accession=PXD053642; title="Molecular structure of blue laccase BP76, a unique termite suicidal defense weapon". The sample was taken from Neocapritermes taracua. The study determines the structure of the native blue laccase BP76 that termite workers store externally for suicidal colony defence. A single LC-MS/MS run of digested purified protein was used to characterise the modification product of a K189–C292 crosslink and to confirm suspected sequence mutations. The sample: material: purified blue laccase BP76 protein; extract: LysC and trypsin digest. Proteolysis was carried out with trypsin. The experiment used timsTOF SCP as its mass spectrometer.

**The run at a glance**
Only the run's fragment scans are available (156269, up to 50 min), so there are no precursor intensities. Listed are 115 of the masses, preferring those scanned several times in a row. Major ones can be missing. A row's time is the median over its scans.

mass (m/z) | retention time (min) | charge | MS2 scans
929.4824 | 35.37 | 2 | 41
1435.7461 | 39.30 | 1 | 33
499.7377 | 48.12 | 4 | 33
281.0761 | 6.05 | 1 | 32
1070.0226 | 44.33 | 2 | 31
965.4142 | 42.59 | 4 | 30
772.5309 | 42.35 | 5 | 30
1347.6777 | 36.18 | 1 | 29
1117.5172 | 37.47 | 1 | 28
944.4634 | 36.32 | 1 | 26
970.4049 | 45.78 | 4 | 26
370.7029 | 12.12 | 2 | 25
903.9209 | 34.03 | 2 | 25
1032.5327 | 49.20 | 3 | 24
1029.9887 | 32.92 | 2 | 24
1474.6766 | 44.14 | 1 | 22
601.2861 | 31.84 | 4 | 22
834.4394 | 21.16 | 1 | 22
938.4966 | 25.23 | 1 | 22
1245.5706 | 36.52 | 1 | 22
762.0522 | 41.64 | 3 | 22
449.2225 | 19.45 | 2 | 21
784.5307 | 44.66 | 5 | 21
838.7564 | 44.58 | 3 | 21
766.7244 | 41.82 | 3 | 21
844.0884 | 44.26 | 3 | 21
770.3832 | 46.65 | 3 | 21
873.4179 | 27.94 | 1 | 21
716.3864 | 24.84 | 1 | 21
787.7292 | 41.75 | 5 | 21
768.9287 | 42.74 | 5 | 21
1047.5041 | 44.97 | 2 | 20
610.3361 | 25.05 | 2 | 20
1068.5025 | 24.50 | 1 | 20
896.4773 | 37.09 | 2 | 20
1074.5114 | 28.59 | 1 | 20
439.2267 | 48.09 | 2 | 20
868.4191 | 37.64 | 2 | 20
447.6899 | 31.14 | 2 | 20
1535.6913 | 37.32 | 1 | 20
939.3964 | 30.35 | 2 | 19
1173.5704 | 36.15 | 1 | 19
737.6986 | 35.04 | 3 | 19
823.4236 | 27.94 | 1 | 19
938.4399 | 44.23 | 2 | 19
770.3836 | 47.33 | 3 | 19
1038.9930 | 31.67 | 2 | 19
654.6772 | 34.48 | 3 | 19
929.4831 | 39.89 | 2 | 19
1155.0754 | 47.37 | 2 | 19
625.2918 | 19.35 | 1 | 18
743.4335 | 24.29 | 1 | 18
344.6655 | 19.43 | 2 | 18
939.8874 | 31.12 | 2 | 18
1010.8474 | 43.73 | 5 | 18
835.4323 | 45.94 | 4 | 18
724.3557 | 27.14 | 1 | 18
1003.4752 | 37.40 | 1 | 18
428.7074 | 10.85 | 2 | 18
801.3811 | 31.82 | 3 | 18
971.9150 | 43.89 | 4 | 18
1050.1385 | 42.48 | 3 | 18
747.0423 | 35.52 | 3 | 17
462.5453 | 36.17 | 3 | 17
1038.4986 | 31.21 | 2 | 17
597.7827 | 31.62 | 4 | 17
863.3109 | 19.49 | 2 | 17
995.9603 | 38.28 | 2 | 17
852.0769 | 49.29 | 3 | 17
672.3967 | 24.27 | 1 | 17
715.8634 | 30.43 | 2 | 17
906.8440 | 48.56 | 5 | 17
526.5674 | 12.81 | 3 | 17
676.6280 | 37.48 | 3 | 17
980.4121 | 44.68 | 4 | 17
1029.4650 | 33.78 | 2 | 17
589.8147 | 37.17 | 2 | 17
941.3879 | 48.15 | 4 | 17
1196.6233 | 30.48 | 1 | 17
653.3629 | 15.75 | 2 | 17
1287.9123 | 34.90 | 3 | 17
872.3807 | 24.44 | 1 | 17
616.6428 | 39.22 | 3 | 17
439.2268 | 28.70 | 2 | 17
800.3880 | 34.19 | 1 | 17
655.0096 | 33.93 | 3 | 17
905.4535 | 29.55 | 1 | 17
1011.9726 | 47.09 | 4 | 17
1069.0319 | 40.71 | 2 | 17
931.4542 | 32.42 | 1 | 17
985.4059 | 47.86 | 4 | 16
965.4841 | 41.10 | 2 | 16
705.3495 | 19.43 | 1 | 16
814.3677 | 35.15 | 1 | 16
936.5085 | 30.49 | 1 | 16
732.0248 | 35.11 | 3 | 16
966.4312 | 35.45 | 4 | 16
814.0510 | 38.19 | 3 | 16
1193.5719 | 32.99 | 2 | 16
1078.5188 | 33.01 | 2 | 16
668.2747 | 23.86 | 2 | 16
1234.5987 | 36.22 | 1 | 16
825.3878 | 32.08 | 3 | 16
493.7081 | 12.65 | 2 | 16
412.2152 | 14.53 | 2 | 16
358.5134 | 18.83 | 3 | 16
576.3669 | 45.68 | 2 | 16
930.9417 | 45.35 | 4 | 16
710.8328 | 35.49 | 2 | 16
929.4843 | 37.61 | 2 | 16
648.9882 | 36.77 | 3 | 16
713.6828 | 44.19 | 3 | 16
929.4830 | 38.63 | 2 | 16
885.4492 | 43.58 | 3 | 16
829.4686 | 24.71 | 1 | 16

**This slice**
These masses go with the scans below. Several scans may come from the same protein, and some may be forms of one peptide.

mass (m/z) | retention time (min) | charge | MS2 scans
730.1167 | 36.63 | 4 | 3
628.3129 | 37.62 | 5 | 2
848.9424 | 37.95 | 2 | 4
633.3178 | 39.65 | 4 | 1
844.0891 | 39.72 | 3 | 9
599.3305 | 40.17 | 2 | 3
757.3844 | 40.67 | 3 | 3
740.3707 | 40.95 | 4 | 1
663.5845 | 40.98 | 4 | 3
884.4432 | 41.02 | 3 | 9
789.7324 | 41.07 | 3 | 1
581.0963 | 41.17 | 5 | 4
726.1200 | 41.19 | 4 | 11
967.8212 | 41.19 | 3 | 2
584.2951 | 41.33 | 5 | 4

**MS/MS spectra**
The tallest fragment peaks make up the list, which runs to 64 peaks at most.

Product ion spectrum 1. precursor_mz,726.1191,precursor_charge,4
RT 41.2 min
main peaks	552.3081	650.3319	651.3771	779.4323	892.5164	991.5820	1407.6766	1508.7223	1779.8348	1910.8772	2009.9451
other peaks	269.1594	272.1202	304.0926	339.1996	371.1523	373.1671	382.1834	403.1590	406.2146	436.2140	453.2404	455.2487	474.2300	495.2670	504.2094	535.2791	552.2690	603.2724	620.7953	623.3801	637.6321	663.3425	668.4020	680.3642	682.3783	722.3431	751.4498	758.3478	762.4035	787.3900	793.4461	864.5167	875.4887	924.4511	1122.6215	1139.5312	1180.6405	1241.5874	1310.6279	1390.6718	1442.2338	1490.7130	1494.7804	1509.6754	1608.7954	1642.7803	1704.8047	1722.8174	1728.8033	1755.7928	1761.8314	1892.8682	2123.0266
Assignment: VPLGANVQIVMGDVTPASDLHHPFHLH (prob. 99%)
Marked peaks:
1407.68: y12
779.43: b8
892.52: b9
1779.83: y16
1910.88: y17
1508.72: y13
991.58: b10
552.31: b6
651.38: b7
650.33: y5
2009.95: y18
1722.82: y15
403.16: int. VMGD
304.09: int. MGD
1494.78: b15
762.40: b8-NH3
1892.87: y17-H2O
787.39: y6
1122.62: b11
373.17: int. GDVT
1761.83: y16-H2O
623.38: a7
2123.03: y19
1490.71: y13-H2O
495.27: int. PFHL
875.49: b9-NH3
1310.63: y11
535.28: b6-NH3
924.45: y7
406.21: y3
637.63: y17+++
371.15: int. PASD
864.52: a9
269.16: y2
339.20: int. PLGA
1704.80: y15-H2O
272.12: int. GDV
382.18: int. HPF
453.24: int. PLGAN

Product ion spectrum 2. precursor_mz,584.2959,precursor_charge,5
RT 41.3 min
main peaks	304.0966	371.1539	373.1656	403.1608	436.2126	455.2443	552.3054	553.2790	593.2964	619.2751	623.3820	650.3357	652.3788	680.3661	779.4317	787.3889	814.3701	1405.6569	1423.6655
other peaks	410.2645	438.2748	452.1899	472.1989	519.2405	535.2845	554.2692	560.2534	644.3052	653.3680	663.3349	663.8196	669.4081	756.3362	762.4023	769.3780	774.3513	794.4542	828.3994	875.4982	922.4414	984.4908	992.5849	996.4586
Assignment: VPLGANVQIVM(ox)GDVTPASDLHHPFHLH (prob. 40%); else VPLGANVQIVMGDVTPASDLH(ox)HPFHLH (prob. 10%); else VPLGANVQIVMGDVTP(ox)ASDLHHPFHLH (prob. 5%)
Positional isomers that this scan does not fully resolve.
Marked peaks, taking the likeliest candidate:
552.31: b6
650.34: y5
779.43: b8
787.39: y6
553.28: y4
371.15: int. PASD
373.17: int. GDVT
535.28: b6-NH3
875.50: b9-NH3
762.40: b8-NH3
438.27: b5
519.24: int. HHPF

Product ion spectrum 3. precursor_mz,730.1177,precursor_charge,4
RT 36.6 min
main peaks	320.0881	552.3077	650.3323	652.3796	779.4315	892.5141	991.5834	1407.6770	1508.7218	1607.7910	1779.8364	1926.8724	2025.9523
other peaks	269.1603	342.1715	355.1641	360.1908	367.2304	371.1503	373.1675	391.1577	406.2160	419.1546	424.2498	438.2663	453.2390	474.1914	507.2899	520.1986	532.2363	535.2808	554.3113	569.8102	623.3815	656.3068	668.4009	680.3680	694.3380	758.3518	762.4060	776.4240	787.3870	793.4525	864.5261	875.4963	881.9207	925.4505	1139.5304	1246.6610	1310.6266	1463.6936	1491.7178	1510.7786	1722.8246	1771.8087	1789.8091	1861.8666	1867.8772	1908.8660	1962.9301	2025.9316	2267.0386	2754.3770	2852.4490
Relative to scan 1, this peptide measures about 15.99 Da heavier. The peaks in common include that scan's y3, y5, y6, y11, y12, y13, y15 and y16. Moved by the same mass: scan 1's b15 to 1510.78, y17 to 1926.87, y18 to 2025.95.
Assignment: VPLGANVQIVM(ox)GDVTPASDLHHPFHLH (prob. 98%)
Marked peaks:
1407.68: y12
779.43: b8
892.51: b9
1926.87: y17
1779.84: y16
1508.72: y13
552.31: b6
991.58: b10
2025.95: y18
650.33: y5
1607.79: y14
320.09: int. M(ox)GD
1722.82: y15
787.39: y6
419.15: int. VM(ox)GD
1310.63: y11
1510.78: b15
2754.38: y26-CH4SO
360.19: int. IVM(ox)
762.41: b8-NH3
269.16: y2
1908.87: y17-H2O
438.27: b5
406.22: y3
875.50: b9-NH3
373.17: int. GDVT
453.24: int. PLGAN
535.28: b6-NH3
371.15: int. PASD
1246.66: b13-CH4SO
864.53: a9
342.17: int. NVQ
367.23: b4

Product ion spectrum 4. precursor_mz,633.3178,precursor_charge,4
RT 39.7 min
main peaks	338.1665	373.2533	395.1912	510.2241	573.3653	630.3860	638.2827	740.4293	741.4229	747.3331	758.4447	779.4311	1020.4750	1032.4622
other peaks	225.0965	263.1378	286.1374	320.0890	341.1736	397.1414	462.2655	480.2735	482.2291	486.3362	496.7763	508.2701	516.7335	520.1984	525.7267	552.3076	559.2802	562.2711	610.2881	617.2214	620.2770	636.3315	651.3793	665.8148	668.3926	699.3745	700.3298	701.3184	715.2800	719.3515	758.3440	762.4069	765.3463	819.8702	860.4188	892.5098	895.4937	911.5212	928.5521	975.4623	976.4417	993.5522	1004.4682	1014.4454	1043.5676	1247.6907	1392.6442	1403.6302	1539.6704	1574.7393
Against scan 3, this peptide measures about 387.20 Da lighter. The peaks in common include scan 3's b6, b8 and b9. Shifted by that mass: scan 3's y5 to 263.14 (y2 here), y12 to 1020.48 (y9 here), y16 to 1392.64 (y13 here), y17 to 1539.67 (y14 here).
Assignment: VPLGANVQIVM(ox)GDVTPASDLHHPF (prob. 90%)
Marked peaks:
779.43: b8
1020.48: y9
552.31: b6
1539.67: y14
1392.64: y13
651.38: b7
892.51: b9
762.41: b8-NH3
765.35: y6
1574.74: y15-CH4SO
263.14: y2
819.87: y15++

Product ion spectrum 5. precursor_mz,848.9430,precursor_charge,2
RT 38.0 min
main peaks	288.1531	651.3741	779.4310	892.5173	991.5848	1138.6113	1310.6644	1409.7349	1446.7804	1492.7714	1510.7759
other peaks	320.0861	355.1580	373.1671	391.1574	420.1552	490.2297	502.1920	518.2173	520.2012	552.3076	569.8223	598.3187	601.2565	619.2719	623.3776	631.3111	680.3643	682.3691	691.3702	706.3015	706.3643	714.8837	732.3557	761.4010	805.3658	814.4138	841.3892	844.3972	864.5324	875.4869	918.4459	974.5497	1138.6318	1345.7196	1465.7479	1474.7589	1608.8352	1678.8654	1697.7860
Compared with scan 4, the neutral mass is about 833.37 Da lighter. The peaks in common include that scan's b6, b7, b8 and b9. Moved by the same mass: that scan's y14 to 706.30 (y7 here).
Assignment: VPLGANVQIVM(ox)GDVTPA (prob. 98%)
Marked peaks:
1510.78: b15
1310.66: b13
991.58: b10
892.52: b9
1492.77: b15-H2O
779.43: b8
288.15: y3
1138.61: b11
1446.78: b15-CH4SO
651.37: b7
1409.73: b14
552.31: b6
373.17: int. GDVT
805.37: y8
320.09: int. M(ox)GD
974.55: b10-NH3
706.30: y7
875.49: b9-NH3
918.45: y9
623.38: a7

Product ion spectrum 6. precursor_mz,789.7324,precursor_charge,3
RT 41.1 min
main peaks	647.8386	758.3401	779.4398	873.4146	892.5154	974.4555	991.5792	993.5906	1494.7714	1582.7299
Against scan 1, the neutral mass is about 534.27 Da lighter. The peaks in common include that scan's b8, b9, b10 and b15. Shifted by that mass: that scan's y12 to 873.41 (y8 here), y13 to 974.46 (y9 here).
Assignment: VPLGANVQIVMGDVTPASDLHHP (prob. 60%)
Marked peaks:
873.41: y8
892.52: b9
991.58: b10
1494.77: b15
758.34: y7-H2O
974.46: y9
779.44: b8

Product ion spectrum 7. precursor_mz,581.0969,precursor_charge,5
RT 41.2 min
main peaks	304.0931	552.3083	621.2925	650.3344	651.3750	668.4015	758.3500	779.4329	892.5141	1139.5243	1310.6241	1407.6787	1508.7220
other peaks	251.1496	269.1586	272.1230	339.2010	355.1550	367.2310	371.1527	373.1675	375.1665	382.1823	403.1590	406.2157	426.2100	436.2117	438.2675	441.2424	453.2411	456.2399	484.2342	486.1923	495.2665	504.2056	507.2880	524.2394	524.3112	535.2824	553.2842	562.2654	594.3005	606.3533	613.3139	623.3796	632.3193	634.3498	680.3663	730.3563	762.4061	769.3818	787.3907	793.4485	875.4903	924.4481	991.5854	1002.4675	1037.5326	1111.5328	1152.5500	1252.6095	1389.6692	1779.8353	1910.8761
The same neutral mass as scan 1, at another charge and at about the same time. Shared peaks include that scan's y5, y6, y7, y11, y12, y13, y16 and y17.
Assignment: VPLGANVQIVMGDVTPASDLHHPFHLH (prob. 99%)
Marked peaks:
1407.68: y12
552.31: b6
779.43: b8
650.33: y5
651.38: b7
892.51: b9
304.09: int. MGD
1508.72: y13
621.29: int. PASDLH
1310.62: y11
787.39: y6
406.22: y3
453.24: int. PLGAN
1779.84: y16
403.16: int. VMGD
991.59: b10
382.18: int. HPF
438.27: b5
524.31: a6
371.15: int. PASD
495.27: int. PFHL
535.28: b6-NH3
623.38: a7
373.17: int. GDVT
339.20: int. PLGA
269.16: y2
924.45: y7
1037.53: y8
1389.67: y12-H2O
762.41: b8-NH3
484.23: int. PASDL
553.28: y4
634.35: b7-NH3
272.12: int. GDV
251.15: y2-H2O
875.49: b9-NH3
1910.88: y17
1152.55: y9
367.23: b4

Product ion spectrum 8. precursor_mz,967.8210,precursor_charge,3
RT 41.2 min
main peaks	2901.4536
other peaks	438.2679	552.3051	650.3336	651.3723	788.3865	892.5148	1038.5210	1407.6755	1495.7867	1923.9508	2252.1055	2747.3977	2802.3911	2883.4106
The same neutral mass as scan 1, in a different charge state and at about the same time. The peaks in common include scan 1's b6, b7, b9, y5 and y12.
Assignment: VPLGANVQIVMGDVTPASDLHHPFHLH (prob. 90%)
Marked peaks:
2901.45: precursor
2802.39: y26
1407.68: y12
651.37: b7
650.33: y5
438.27: b5
892.51: b9
552.31: b6
2252.11: b22

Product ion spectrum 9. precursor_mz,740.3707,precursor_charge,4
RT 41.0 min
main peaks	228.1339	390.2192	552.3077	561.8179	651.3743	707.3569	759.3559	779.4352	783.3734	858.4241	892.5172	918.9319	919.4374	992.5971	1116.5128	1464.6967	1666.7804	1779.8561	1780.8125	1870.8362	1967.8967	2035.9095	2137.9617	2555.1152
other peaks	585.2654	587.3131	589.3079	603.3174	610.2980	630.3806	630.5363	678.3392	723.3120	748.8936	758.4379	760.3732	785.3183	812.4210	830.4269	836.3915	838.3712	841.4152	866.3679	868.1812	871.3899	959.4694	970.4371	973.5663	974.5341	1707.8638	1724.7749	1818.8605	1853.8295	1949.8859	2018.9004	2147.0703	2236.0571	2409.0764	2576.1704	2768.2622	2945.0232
Against scan 7, this peptide measures about 57.01 Da heavier. Shared peaks include that scan's b6, b7, b8 and b9. Moved by the same mass: that scan's y4 to 610.30 (y5 here), y5 to 707.36 (y6 here), y12 to 1464.70 (y13 here), y17 to 1967.90 (y18 here).
Assignment: VPLGANVQIVMGDVTPASDLHHPFHLHG (prob. 90%)
Marked peaks:
1464.70: y13
779.44: b8
892.52: b9
919.44: y17++ M+1
918.93: y17++
1967.90: y18
651.37: b7
783.37: y14++
1779.86: y16
552.31: b6
707.36: y6
1818.86: y17-H2O
610.30: y5
1949.89: y18-H2O
973.57: b10-H2O

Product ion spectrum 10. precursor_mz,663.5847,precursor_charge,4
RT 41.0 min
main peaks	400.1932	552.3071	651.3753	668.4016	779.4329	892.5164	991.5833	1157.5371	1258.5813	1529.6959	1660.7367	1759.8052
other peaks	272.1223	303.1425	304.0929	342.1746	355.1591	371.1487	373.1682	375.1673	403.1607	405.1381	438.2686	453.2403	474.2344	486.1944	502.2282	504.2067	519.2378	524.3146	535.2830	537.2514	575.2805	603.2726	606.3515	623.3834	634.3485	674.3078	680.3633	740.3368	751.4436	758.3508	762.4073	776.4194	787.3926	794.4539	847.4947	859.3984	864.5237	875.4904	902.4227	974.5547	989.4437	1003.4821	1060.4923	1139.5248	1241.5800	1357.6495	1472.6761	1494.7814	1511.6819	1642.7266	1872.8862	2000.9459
Compared with scan 8, this peptide measures about 250.13 Da lighter. The peaks in common include that scan's b5, b6, b7 and b9. Moved by the same mass: scan 8's y5 to 400.19 (y3 here), y12 to 1157.54 (y10 here).
Assignment: VPLGANVQIVMGDVTPASDLHHPFH (prob. 99%)
Marked peaks:
779.43: b8
1157.54: y10
1660.74: y15
1529.70: y14
892.52: b9
1258.58: y11
651.38: b7
552.31: b6
991.58: b10
1759.81: y16
400.19: y3
1472.68: y13
1357.65: y12
373.17: int. GDVT
304.09: int. MGD
403.16: int. VMGD
875.49: b9-NH3
1872.89: y17
537.25: y4
762.41: b8-NH3
989.44: y8
1511.68: y14-H2O
674.31: y5
272.12: int. GDV
623.38: a7
1642.73: y15-H2O
787.39: y6
519.24: y4-H2O
535.28: b6-NH3
524.31: a6
864.52: a9
438.27: b5
902.42: y7
303.14: y2
2000.95: y18
453.24: int. PLGAN
1494.78: b15
974.55: b10-NH3
1060.49: y9
634.35: b7-NH3
1139.52: y10-H2O
751.44: a8
342.17: int. NVQ

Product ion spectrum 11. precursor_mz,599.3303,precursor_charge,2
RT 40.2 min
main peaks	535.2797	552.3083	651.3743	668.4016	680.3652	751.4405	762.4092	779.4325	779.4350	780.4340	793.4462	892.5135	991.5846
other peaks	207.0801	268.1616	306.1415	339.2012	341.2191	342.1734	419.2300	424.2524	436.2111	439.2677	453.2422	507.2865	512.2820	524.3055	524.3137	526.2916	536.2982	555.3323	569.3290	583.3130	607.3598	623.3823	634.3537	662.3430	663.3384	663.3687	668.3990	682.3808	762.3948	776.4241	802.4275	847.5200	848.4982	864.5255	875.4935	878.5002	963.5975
Relative to scan 10, this peptide measures about 1453.66 Da lighter. Shared peaks include scan 10's b6, b7, b8, b9 and b10. Moved by the same mass: scan 10's y15 to 207.08 (y2 here), y16 to 306.14 (y3 here), y17 to 419.23 (y4 here).
Assignment: VPLGANVQIVMG (prob. 85%)
Marked peaks:
651.37: b7
552.31: b6
892.51: b9
779.44: b8
991.58: b10
762.41: b8-NH3
535.28: b6-NH3
751.44: a8
623.38: a7
453.24: int. PLGAN
342.17: int. NVQ
268.16: int. PLG
875.49: b9-NH3
864.53: a9
634.35: b7-NH3
524.31: a6
306.14: y3
207.08: y2
339.20: int. PLGA
419.23: y4

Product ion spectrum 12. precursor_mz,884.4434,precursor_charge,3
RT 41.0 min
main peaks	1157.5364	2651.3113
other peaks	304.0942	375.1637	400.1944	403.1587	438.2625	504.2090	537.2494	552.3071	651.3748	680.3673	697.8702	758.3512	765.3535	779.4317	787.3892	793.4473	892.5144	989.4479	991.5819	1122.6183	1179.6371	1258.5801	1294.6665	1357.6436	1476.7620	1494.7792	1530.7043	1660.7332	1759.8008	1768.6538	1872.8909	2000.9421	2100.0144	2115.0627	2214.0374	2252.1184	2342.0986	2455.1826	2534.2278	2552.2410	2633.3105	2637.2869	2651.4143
The same neutral mass as scan 10, at another charge and at about the same time. Shared peaks include scan 10's y8, y10, y11, y12, y15, y16, y17 and y18.
Assignment: VPLGANVQIVMGDVTPASDLHHPFH (prob. 99%)
Marked peaks:
2651.31: precursor
1157.54: y10
2552.24: y24
991.58: b10
1494.78: b15
892.51: b9
1258.58: y11
779.43: b8
400.19: y3
651.37: b7
1122.62: b11
1294.67: b13
552.31: b6
2000.94: y18
1759.80: y16
1660.73: y15
403.16: int. VMGD
304.09: int. MGD
1357.64: y12
787.39: y6
765.35: y14++
1872.89: y17
989.45: y8
537.25: y4
2214.04: y20
2252.12: b22
2534.23: y24-H2O
2115.06: b21
1179.64: b12
1476.76: b15-H2O
438.26: b5
2455.18: y23
2342.10: y22
2100.01: y19

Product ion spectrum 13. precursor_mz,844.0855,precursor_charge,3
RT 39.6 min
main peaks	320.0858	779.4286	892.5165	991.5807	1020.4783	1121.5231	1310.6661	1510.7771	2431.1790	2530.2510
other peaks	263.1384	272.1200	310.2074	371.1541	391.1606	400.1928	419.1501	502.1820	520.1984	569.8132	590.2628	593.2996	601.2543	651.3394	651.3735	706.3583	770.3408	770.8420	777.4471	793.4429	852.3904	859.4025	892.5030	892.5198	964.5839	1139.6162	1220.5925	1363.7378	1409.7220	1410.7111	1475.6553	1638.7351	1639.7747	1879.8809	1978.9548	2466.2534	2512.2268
Same neutral mass as scan 4, at another charge and at about the same time. Recurring here: that scan's b7, b8, b9, y2 and y9.
Assignment: VPLGANVQIVM(ox)GDVTPASDLHHPF (prob. 99%)
Marked peaks:
2530.25: precursor
1020.48: y9
1121.52: y10
991.58: b10
1510.78: b15
2431.18: y23
1310.67: b13
779.43: b8
320.09: int. M(ox)GD
651.37: b7
1409.72: b14
1220.59: y11
263.14: y2
400.19: y3
371.15: int. PASD
1879.88: y17
1638.74: y15
892.52: b9
310.21: b3
770.34: y14++
1978.95: y18
272.12: int. GDV
852.39: y7

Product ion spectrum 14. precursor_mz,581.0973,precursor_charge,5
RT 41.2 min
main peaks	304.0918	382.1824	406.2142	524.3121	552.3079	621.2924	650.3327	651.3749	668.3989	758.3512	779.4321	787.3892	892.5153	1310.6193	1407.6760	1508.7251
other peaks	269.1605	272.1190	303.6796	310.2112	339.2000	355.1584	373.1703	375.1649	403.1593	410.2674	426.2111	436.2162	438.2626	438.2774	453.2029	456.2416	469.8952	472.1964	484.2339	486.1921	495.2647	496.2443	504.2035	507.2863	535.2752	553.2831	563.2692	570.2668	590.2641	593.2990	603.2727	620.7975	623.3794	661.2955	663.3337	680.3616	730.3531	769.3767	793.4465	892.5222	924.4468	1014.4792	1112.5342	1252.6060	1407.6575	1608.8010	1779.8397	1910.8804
The same precursor as scan 7 and at about the same time. Recurring here: scan 7's y5, y6, y7, y11, y12, y13, y16 and y17.
Assignment: VPLGANVQIVMGDVTPASDLHHPFHLH (prob. 99%)
Marked peaks:
552.31: b6
1407.68: y12
779.43: b8
651.37: b7
650.33: y5
304.09: int. MGD
1508.73: y13
621.29: int. PASDLH
1310.62: y11
787.39: y6
524.31: a6
406.21: y3
382.18: int. HPF
403.16: int. VMGD
495.26: int. PFHL
269.16: y2
623.38: a7
1779.84: y16
535.28: b6-NH3
373.17: int. GDVT
892.52: b9
438.26: b5
339.20: int. PLGA
553.28: y4
1910.88: y17
484.23: int. PASDL
310.21: b3
924.45: y7
469.90: y12+++
453.20: int. SDLH
272.12: int. GDV

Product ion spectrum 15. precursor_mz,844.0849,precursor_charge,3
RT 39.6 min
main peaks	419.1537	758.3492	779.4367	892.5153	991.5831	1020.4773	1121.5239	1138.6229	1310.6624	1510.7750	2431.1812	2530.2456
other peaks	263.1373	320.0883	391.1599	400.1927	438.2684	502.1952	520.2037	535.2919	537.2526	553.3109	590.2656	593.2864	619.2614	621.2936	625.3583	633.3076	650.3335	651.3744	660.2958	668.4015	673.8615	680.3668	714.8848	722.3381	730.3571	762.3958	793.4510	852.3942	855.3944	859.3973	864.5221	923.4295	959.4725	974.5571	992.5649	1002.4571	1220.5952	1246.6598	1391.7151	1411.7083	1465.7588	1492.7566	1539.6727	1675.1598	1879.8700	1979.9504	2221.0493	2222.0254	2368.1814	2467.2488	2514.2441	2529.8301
The same precursor as scan 13 and at about the same time. The peaks in common include scan 13's y2, y3, y7, y9, y10, y11, y17 and y23.
Assignment: VPLGANVQIVM(ox)GDVTPASDLHHPF (prob. 99%)
Marked peaks:
1020.48: y9
2530.25: precursor
1121.52: y10
892.52: b9
991.58: b10
1510.78: b15
1310.66: b13
1138.62: b11
2431.18: y23
779.44: b8
419.15: int. VM(ox)GD
320.09: int. M(ox)GD
651.37: b7
1539.67: y14
852.39: y7
1246.66: b13-CH4SO
621.29: int. PASDLH
923.43: y8
1220.60: y11
1492.76: b15-H2O
400.19: y3
650.33: y5
537.25: y4
2221.05: y21
263.14: y2
438.27: b5
1879.87: y17
864.52: a9
1391.72: b14-H2O
974.56: b10-NH3

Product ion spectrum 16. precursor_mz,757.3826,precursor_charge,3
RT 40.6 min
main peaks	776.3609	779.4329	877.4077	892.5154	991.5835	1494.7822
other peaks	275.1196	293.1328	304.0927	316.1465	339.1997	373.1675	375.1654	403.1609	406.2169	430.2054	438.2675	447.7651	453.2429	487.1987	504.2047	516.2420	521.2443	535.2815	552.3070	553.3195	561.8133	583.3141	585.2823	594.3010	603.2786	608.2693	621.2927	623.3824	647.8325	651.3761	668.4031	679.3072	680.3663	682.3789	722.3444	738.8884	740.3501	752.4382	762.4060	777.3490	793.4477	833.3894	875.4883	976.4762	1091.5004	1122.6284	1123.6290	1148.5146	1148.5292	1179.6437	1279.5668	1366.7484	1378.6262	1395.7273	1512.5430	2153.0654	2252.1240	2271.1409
Against scan 12, this peptide measures about 381.18 Da lighter. Shared peaks include scan 12's b6, b7, b8, b9, b10, b11, b12 and b15. Shifted by that mass: that scan's y6 to 406.22 (y3 here), y8 to 608.27 (y5 here), y10 to 776.36 (y7 here), y11 to 877.41 (y8 here), y12 to 976.48 (y9 here).
Assignment: VPLGANVQIVMGDVTPASDLHH (prob. 95%)
Marked peaks:
776.36: y7
892.52: b9
991.58: b10
779.43: b8
877.41: y8
1494.78: b15
621.29: int. PASDLH
304.09: int. MGD
552.31: b6
679.31: y6
651.38: b7
403.16: int. VMGD
1279.57: y12
608.27: y5
1148.53: y11
976.48: y9
293.13: y2
1091.50: y10
1179.64: b12
2153.07: y21-H2O
406.22: y3
373.17: int. GDVT
1122.63: b11
535.28: b6-NH3
762.41: b8-NH3
430.21: y8-H2O++
453.24: int. PLGAN
316.15: int. DVT
438.27: b5
521.24: y4
623.38: a7
339.20: int. PLGA
875.49: b9-NH3
1378.63: y13

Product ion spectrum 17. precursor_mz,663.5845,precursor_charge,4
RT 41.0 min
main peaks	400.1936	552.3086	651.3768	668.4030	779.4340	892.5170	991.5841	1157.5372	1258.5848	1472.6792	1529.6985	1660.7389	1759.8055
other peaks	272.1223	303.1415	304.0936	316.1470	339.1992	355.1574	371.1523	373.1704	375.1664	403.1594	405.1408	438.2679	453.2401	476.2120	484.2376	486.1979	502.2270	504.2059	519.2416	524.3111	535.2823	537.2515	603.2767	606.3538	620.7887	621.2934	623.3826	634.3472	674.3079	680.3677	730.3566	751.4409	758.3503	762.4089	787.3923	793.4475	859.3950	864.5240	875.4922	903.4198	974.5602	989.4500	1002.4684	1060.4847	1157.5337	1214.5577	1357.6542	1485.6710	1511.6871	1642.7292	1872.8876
The same neutral mass as scan 12, at another charge and at about the same time. Shared peaks include scan 12's y6, y8, y10, y11, y12, y15, y16 and y17.
Assignment: VPLGANVQIVMGDVTPASDLHHPFH (prob. 99%)
Marked peaks:
779.43: b8
1157.54: y10
1529.70: y14
892.52: b9
1660.74: y15
1258.58: y11
552.31: b6
651.38: b7
991.58: b10
1759.81: y16
400.19: y3
1472.68: y13
304.09: int. MGD
1357.65: y12
373.17: int. GDVT
989.45: y8
674.31: y5
537.25: y4
787.39: y6
623.38: a7
1872.89: y17
403.16: int. VMGD
1511.69: y14-H2O
1642.73: y15-H2O
762.41: b8-NH3
875.49: b9-NH3
272.12: int. GDV
1060.48: y9
519.24: y4-H2O
864.52: a9
621.29: int. PASDLH
438.27: b5
484.24: int. PASDL
303.14: y2
634.35: b7-NH3
453.24: int. PLGAN
535.28: b6-NH3
974.56: b10-NH3
339.20: int. PLGA
316.15: int. DVT
524.31: a6
371.15: int. PASD
620.79: y11-H2O++
751.44: a8

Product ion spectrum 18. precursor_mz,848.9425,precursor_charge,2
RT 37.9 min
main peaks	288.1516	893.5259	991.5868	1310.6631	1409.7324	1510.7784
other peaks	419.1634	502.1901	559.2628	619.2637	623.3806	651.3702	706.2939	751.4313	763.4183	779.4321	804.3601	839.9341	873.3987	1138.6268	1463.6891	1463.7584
The same precursor as scan 5 and at about the same time. The peaks in common include that scan's b8, b10, b11, b13, b14, b15, y3 and y7.
Assignment: VPLGANVQIVM(ox)GDVTPA (prob. 90%)
Marked peaks:
1510.78: b15
1310.66: b13
991.59: b10
1409.73: b14
288.15: y3
779.43: b8
1138.63: b11
651.37: b7
623.38: a7
839.93: precursor-H2O++
559.26: y6
706.29: y7

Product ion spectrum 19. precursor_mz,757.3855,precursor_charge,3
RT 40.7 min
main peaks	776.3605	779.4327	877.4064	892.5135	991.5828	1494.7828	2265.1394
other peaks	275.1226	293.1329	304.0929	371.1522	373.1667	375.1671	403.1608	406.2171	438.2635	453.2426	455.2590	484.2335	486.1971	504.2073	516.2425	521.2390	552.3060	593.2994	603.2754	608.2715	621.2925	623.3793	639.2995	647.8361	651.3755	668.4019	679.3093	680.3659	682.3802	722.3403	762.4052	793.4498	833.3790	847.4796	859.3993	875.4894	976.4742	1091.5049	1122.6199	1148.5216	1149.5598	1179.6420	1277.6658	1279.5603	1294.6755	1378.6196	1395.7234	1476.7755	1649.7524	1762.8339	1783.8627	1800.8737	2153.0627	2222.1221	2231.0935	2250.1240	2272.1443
Same precursor as scan 16 and at about the same time. Recurring here: scan 16's y6, y7, y8, y9, y10, y11, y12 and y13.
Assignment: VPLGANVQIVMGDVTPASDLHH (prob. 90%); else PVLGANVQIVMGDVTPASDLHH (prob. 5%)
These differ by one swap of neighbours.
Marked peaks, taking the likeliest candidate:
776.36: y7
892.51: b9
877.41: y8
991.58: b10
779.43: b8
1494.78: b15
1122.62: b11
651.38: b7
304.09: int. MGD
679.31: y6
552.31: b6
1148.52: y11
621.29: int. PASDLH
403.16: int. VMGD
608.27: y5
976.47: y9
373.17: int. GDVT
406.22: y3
1294.68: b13
1179.64: b12
1091.50: y10
1279.56: y12
293.13: y2
875.49: b9-NH3
859.40: y8-H2O
2153.06: y21-H2O
762.41: b8-NH3
521.24: y4
1378.62: y13
1476.78: b15-H2O
275.12: y2-H2O
623.38: a7
455.26: int. NVQI
484.23: int. PASDL
371.15: int. PASD
438.26: b5
453.24: int. PLGAN

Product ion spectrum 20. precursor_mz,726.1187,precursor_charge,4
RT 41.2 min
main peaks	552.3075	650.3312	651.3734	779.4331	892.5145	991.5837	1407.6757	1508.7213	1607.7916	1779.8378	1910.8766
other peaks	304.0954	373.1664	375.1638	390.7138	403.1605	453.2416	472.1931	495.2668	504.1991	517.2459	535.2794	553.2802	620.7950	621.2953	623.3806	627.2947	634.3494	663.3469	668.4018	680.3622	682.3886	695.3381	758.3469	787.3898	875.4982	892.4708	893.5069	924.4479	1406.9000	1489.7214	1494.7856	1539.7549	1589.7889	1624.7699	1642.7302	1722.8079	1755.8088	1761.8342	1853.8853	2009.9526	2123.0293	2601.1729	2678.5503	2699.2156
The same precursor as scan 1 and at about the same time. The peaks in common include that scan's y7, y12, y13, y15, y16, y17, y18 and y19.
Assignment: VPLGANVQIVMGDVTPASDLHHPFHLH (prob. 99%)
Marked peaks:
1407.68: y12
779.43: b8
1779.84: y16
1508.72: y13
892.51: b9
1910.88: y17
552.31: b6
991.58: b10
651.37: b7
650.33: y5
1607.79: y14
2009.95: y18
787.39: y6
1722.81: y15
304.10: int. MGD
403.16: int. VMGD
373.17: int. GDVT
1494.79: b15
621.30: int. PASDLH
1761.83: y16-H2O
495.27: int. PFHL
695.34: y12-H2O++
453.24: int. PLGAN
623.38: a7
1589.79: y14-H2O
924.45: y7
535.28: b6-NH3
2123.03: y19
553.28: y4
634.35: b7-NH3

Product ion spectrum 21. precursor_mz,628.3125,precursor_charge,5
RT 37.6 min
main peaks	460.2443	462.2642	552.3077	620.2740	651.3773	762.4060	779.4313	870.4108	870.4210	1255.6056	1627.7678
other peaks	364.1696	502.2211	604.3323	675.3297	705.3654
Against scan 3, this peptide measures about 220.08 Da heavier. Shared peaks include scan 3's b6 and b8. Moved by the same mass: that scan's y5 to 870.42 (y7 here), y12 to 1627.77 (y14 here).
Assignment: VPLGANVQIVM(ox)GDVTPASDLHHPFHLHGY (prob. 60%)
Marked peaks:
1627.77: y14
552.31: b6
779.43: b8
651.38: b7
870.42: y7
762.41: b8-NH3

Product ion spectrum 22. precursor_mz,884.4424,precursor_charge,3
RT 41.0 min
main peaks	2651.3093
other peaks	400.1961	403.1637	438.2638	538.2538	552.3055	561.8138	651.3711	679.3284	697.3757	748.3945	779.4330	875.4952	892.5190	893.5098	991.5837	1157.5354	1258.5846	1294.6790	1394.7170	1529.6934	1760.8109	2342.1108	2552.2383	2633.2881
The same precursor as scan 12 and at about the same time. Shared peaks include that scan's b9, b10, b13, y3, y10, y11, y22 and y24.
Assignment: VPLGANVQIVMGDVTPASDLHHPFH (prob. 99%)
Marked peaks:
2651.31: precursor
1157.54: y10
2552.24: y24
991.58: b10
1258.58: y11
779.43: b8
400.20: y3
892.52: b9
651.37: b7
679.33: y12++
1294.68: b13
2342.11: y22
1529.69: y14
875.50: b9-NH3
552.31: b6
438.26: b5

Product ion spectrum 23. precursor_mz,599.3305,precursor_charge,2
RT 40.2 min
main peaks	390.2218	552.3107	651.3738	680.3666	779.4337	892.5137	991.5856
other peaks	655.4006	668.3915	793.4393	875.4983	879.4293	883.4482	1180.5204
Same precursor as scan 11 and at about the same time. The peaks in common include that scan's b6, b7, b8, b9 and b10.
Assignment: VPLGANVQIVMG (prob. 85%)
Marked peaks:
779.43: b8
892.51: b9
552.31: b6
991.59: b10
651.37: b7
875.50: b9-NH3

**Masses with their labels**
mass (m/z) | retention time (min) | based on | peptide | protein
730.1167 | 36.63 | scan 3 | VPLGANVQIVM(ox)GDVTPASDLHHPFHLH | Laccase BP76 (A0A0S3AND7)
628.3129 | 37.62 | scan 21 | VPLGANVQIVM(ox)GDVTPASDLHHPFHLHGY (uncertain) | Laccase BP76 (A0A0S3AND7), if the peptide is right
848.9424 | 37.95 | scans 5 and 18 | VPLGANVQIVM(ox)GDVTPA | Laccase BP76 (A0A0S3AND7)
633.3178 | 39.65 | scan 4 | VPLGANVQIVM(ox)GDVTPASDLHHPF | Laccase BP76 (A0A0S3AND7)
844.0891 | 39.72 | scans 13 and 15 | VPLGANVQIVM(ox)GDVTPASDLHHPF | Laccase BP76 (A0A0S3AND7)
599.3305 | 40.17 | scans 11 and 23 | VPLGANVQIVMG | Laccase BP76 (A0A0S3AND7)
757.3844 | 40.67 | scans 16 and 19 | VPLGANVQIVMGDVTPASDLHH | Laccase BP76 (A0A0S3AND7)
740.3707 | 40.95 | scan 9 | VPLGANVQIVMGDVTPASDLHHPFHLHG | Laccase BP76 (A0A0S3AND7)
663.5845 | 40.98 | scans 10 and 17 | VPLGANVQIVMGDVTPASDLHHPFH | Laccase BP76 (A0A0S3AND7)
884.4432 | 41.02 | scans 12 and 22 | VPLGANVQIVMGDVTPASDLHHPFH | Laccase BP76 (A0A0S3AND7)
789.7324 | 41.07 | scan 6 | VPLGANVQIVMGDVTPASDLHHP (uncertain) | Laccase BP76 (A0A0S3AND7), if the peptide is right
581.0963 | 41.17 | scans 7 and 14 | VPLGANVQIVMGDVTPASDLHHPFHLH | Laccase BP76 (A0A0S3AND7)
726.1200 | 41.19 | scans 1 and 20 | VPLGANVQIVMGDVTPASDLHHPFHLH | Laccase BP76 (A0A0S3AND7)
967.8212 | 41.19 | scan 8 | VPLGANVQIVMGDVTPASDLHHPFHLH | Laccase BP76 (A0A0S3AND7)
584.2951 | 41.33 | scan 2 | VPLGANVQIVM(ox)GDVTPASDLHHPFHLH (only a guess) | Laccase BP76 (A0A0S3AND7), if the peptide is right

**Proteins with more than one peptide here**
- Scans 1, 3, 4, 5, 7, 8, 9, 10, 11, 12, 13, 14, 15, 16, 17, 18, 19, 20, 22 and 23: 7 peptides of Laccase BP76 (A0A0S3AND7, Neocapritermes taracua). These scans cover residues 522-549 of its 657 residues. Scans 2, 6 and 21 may belong here too.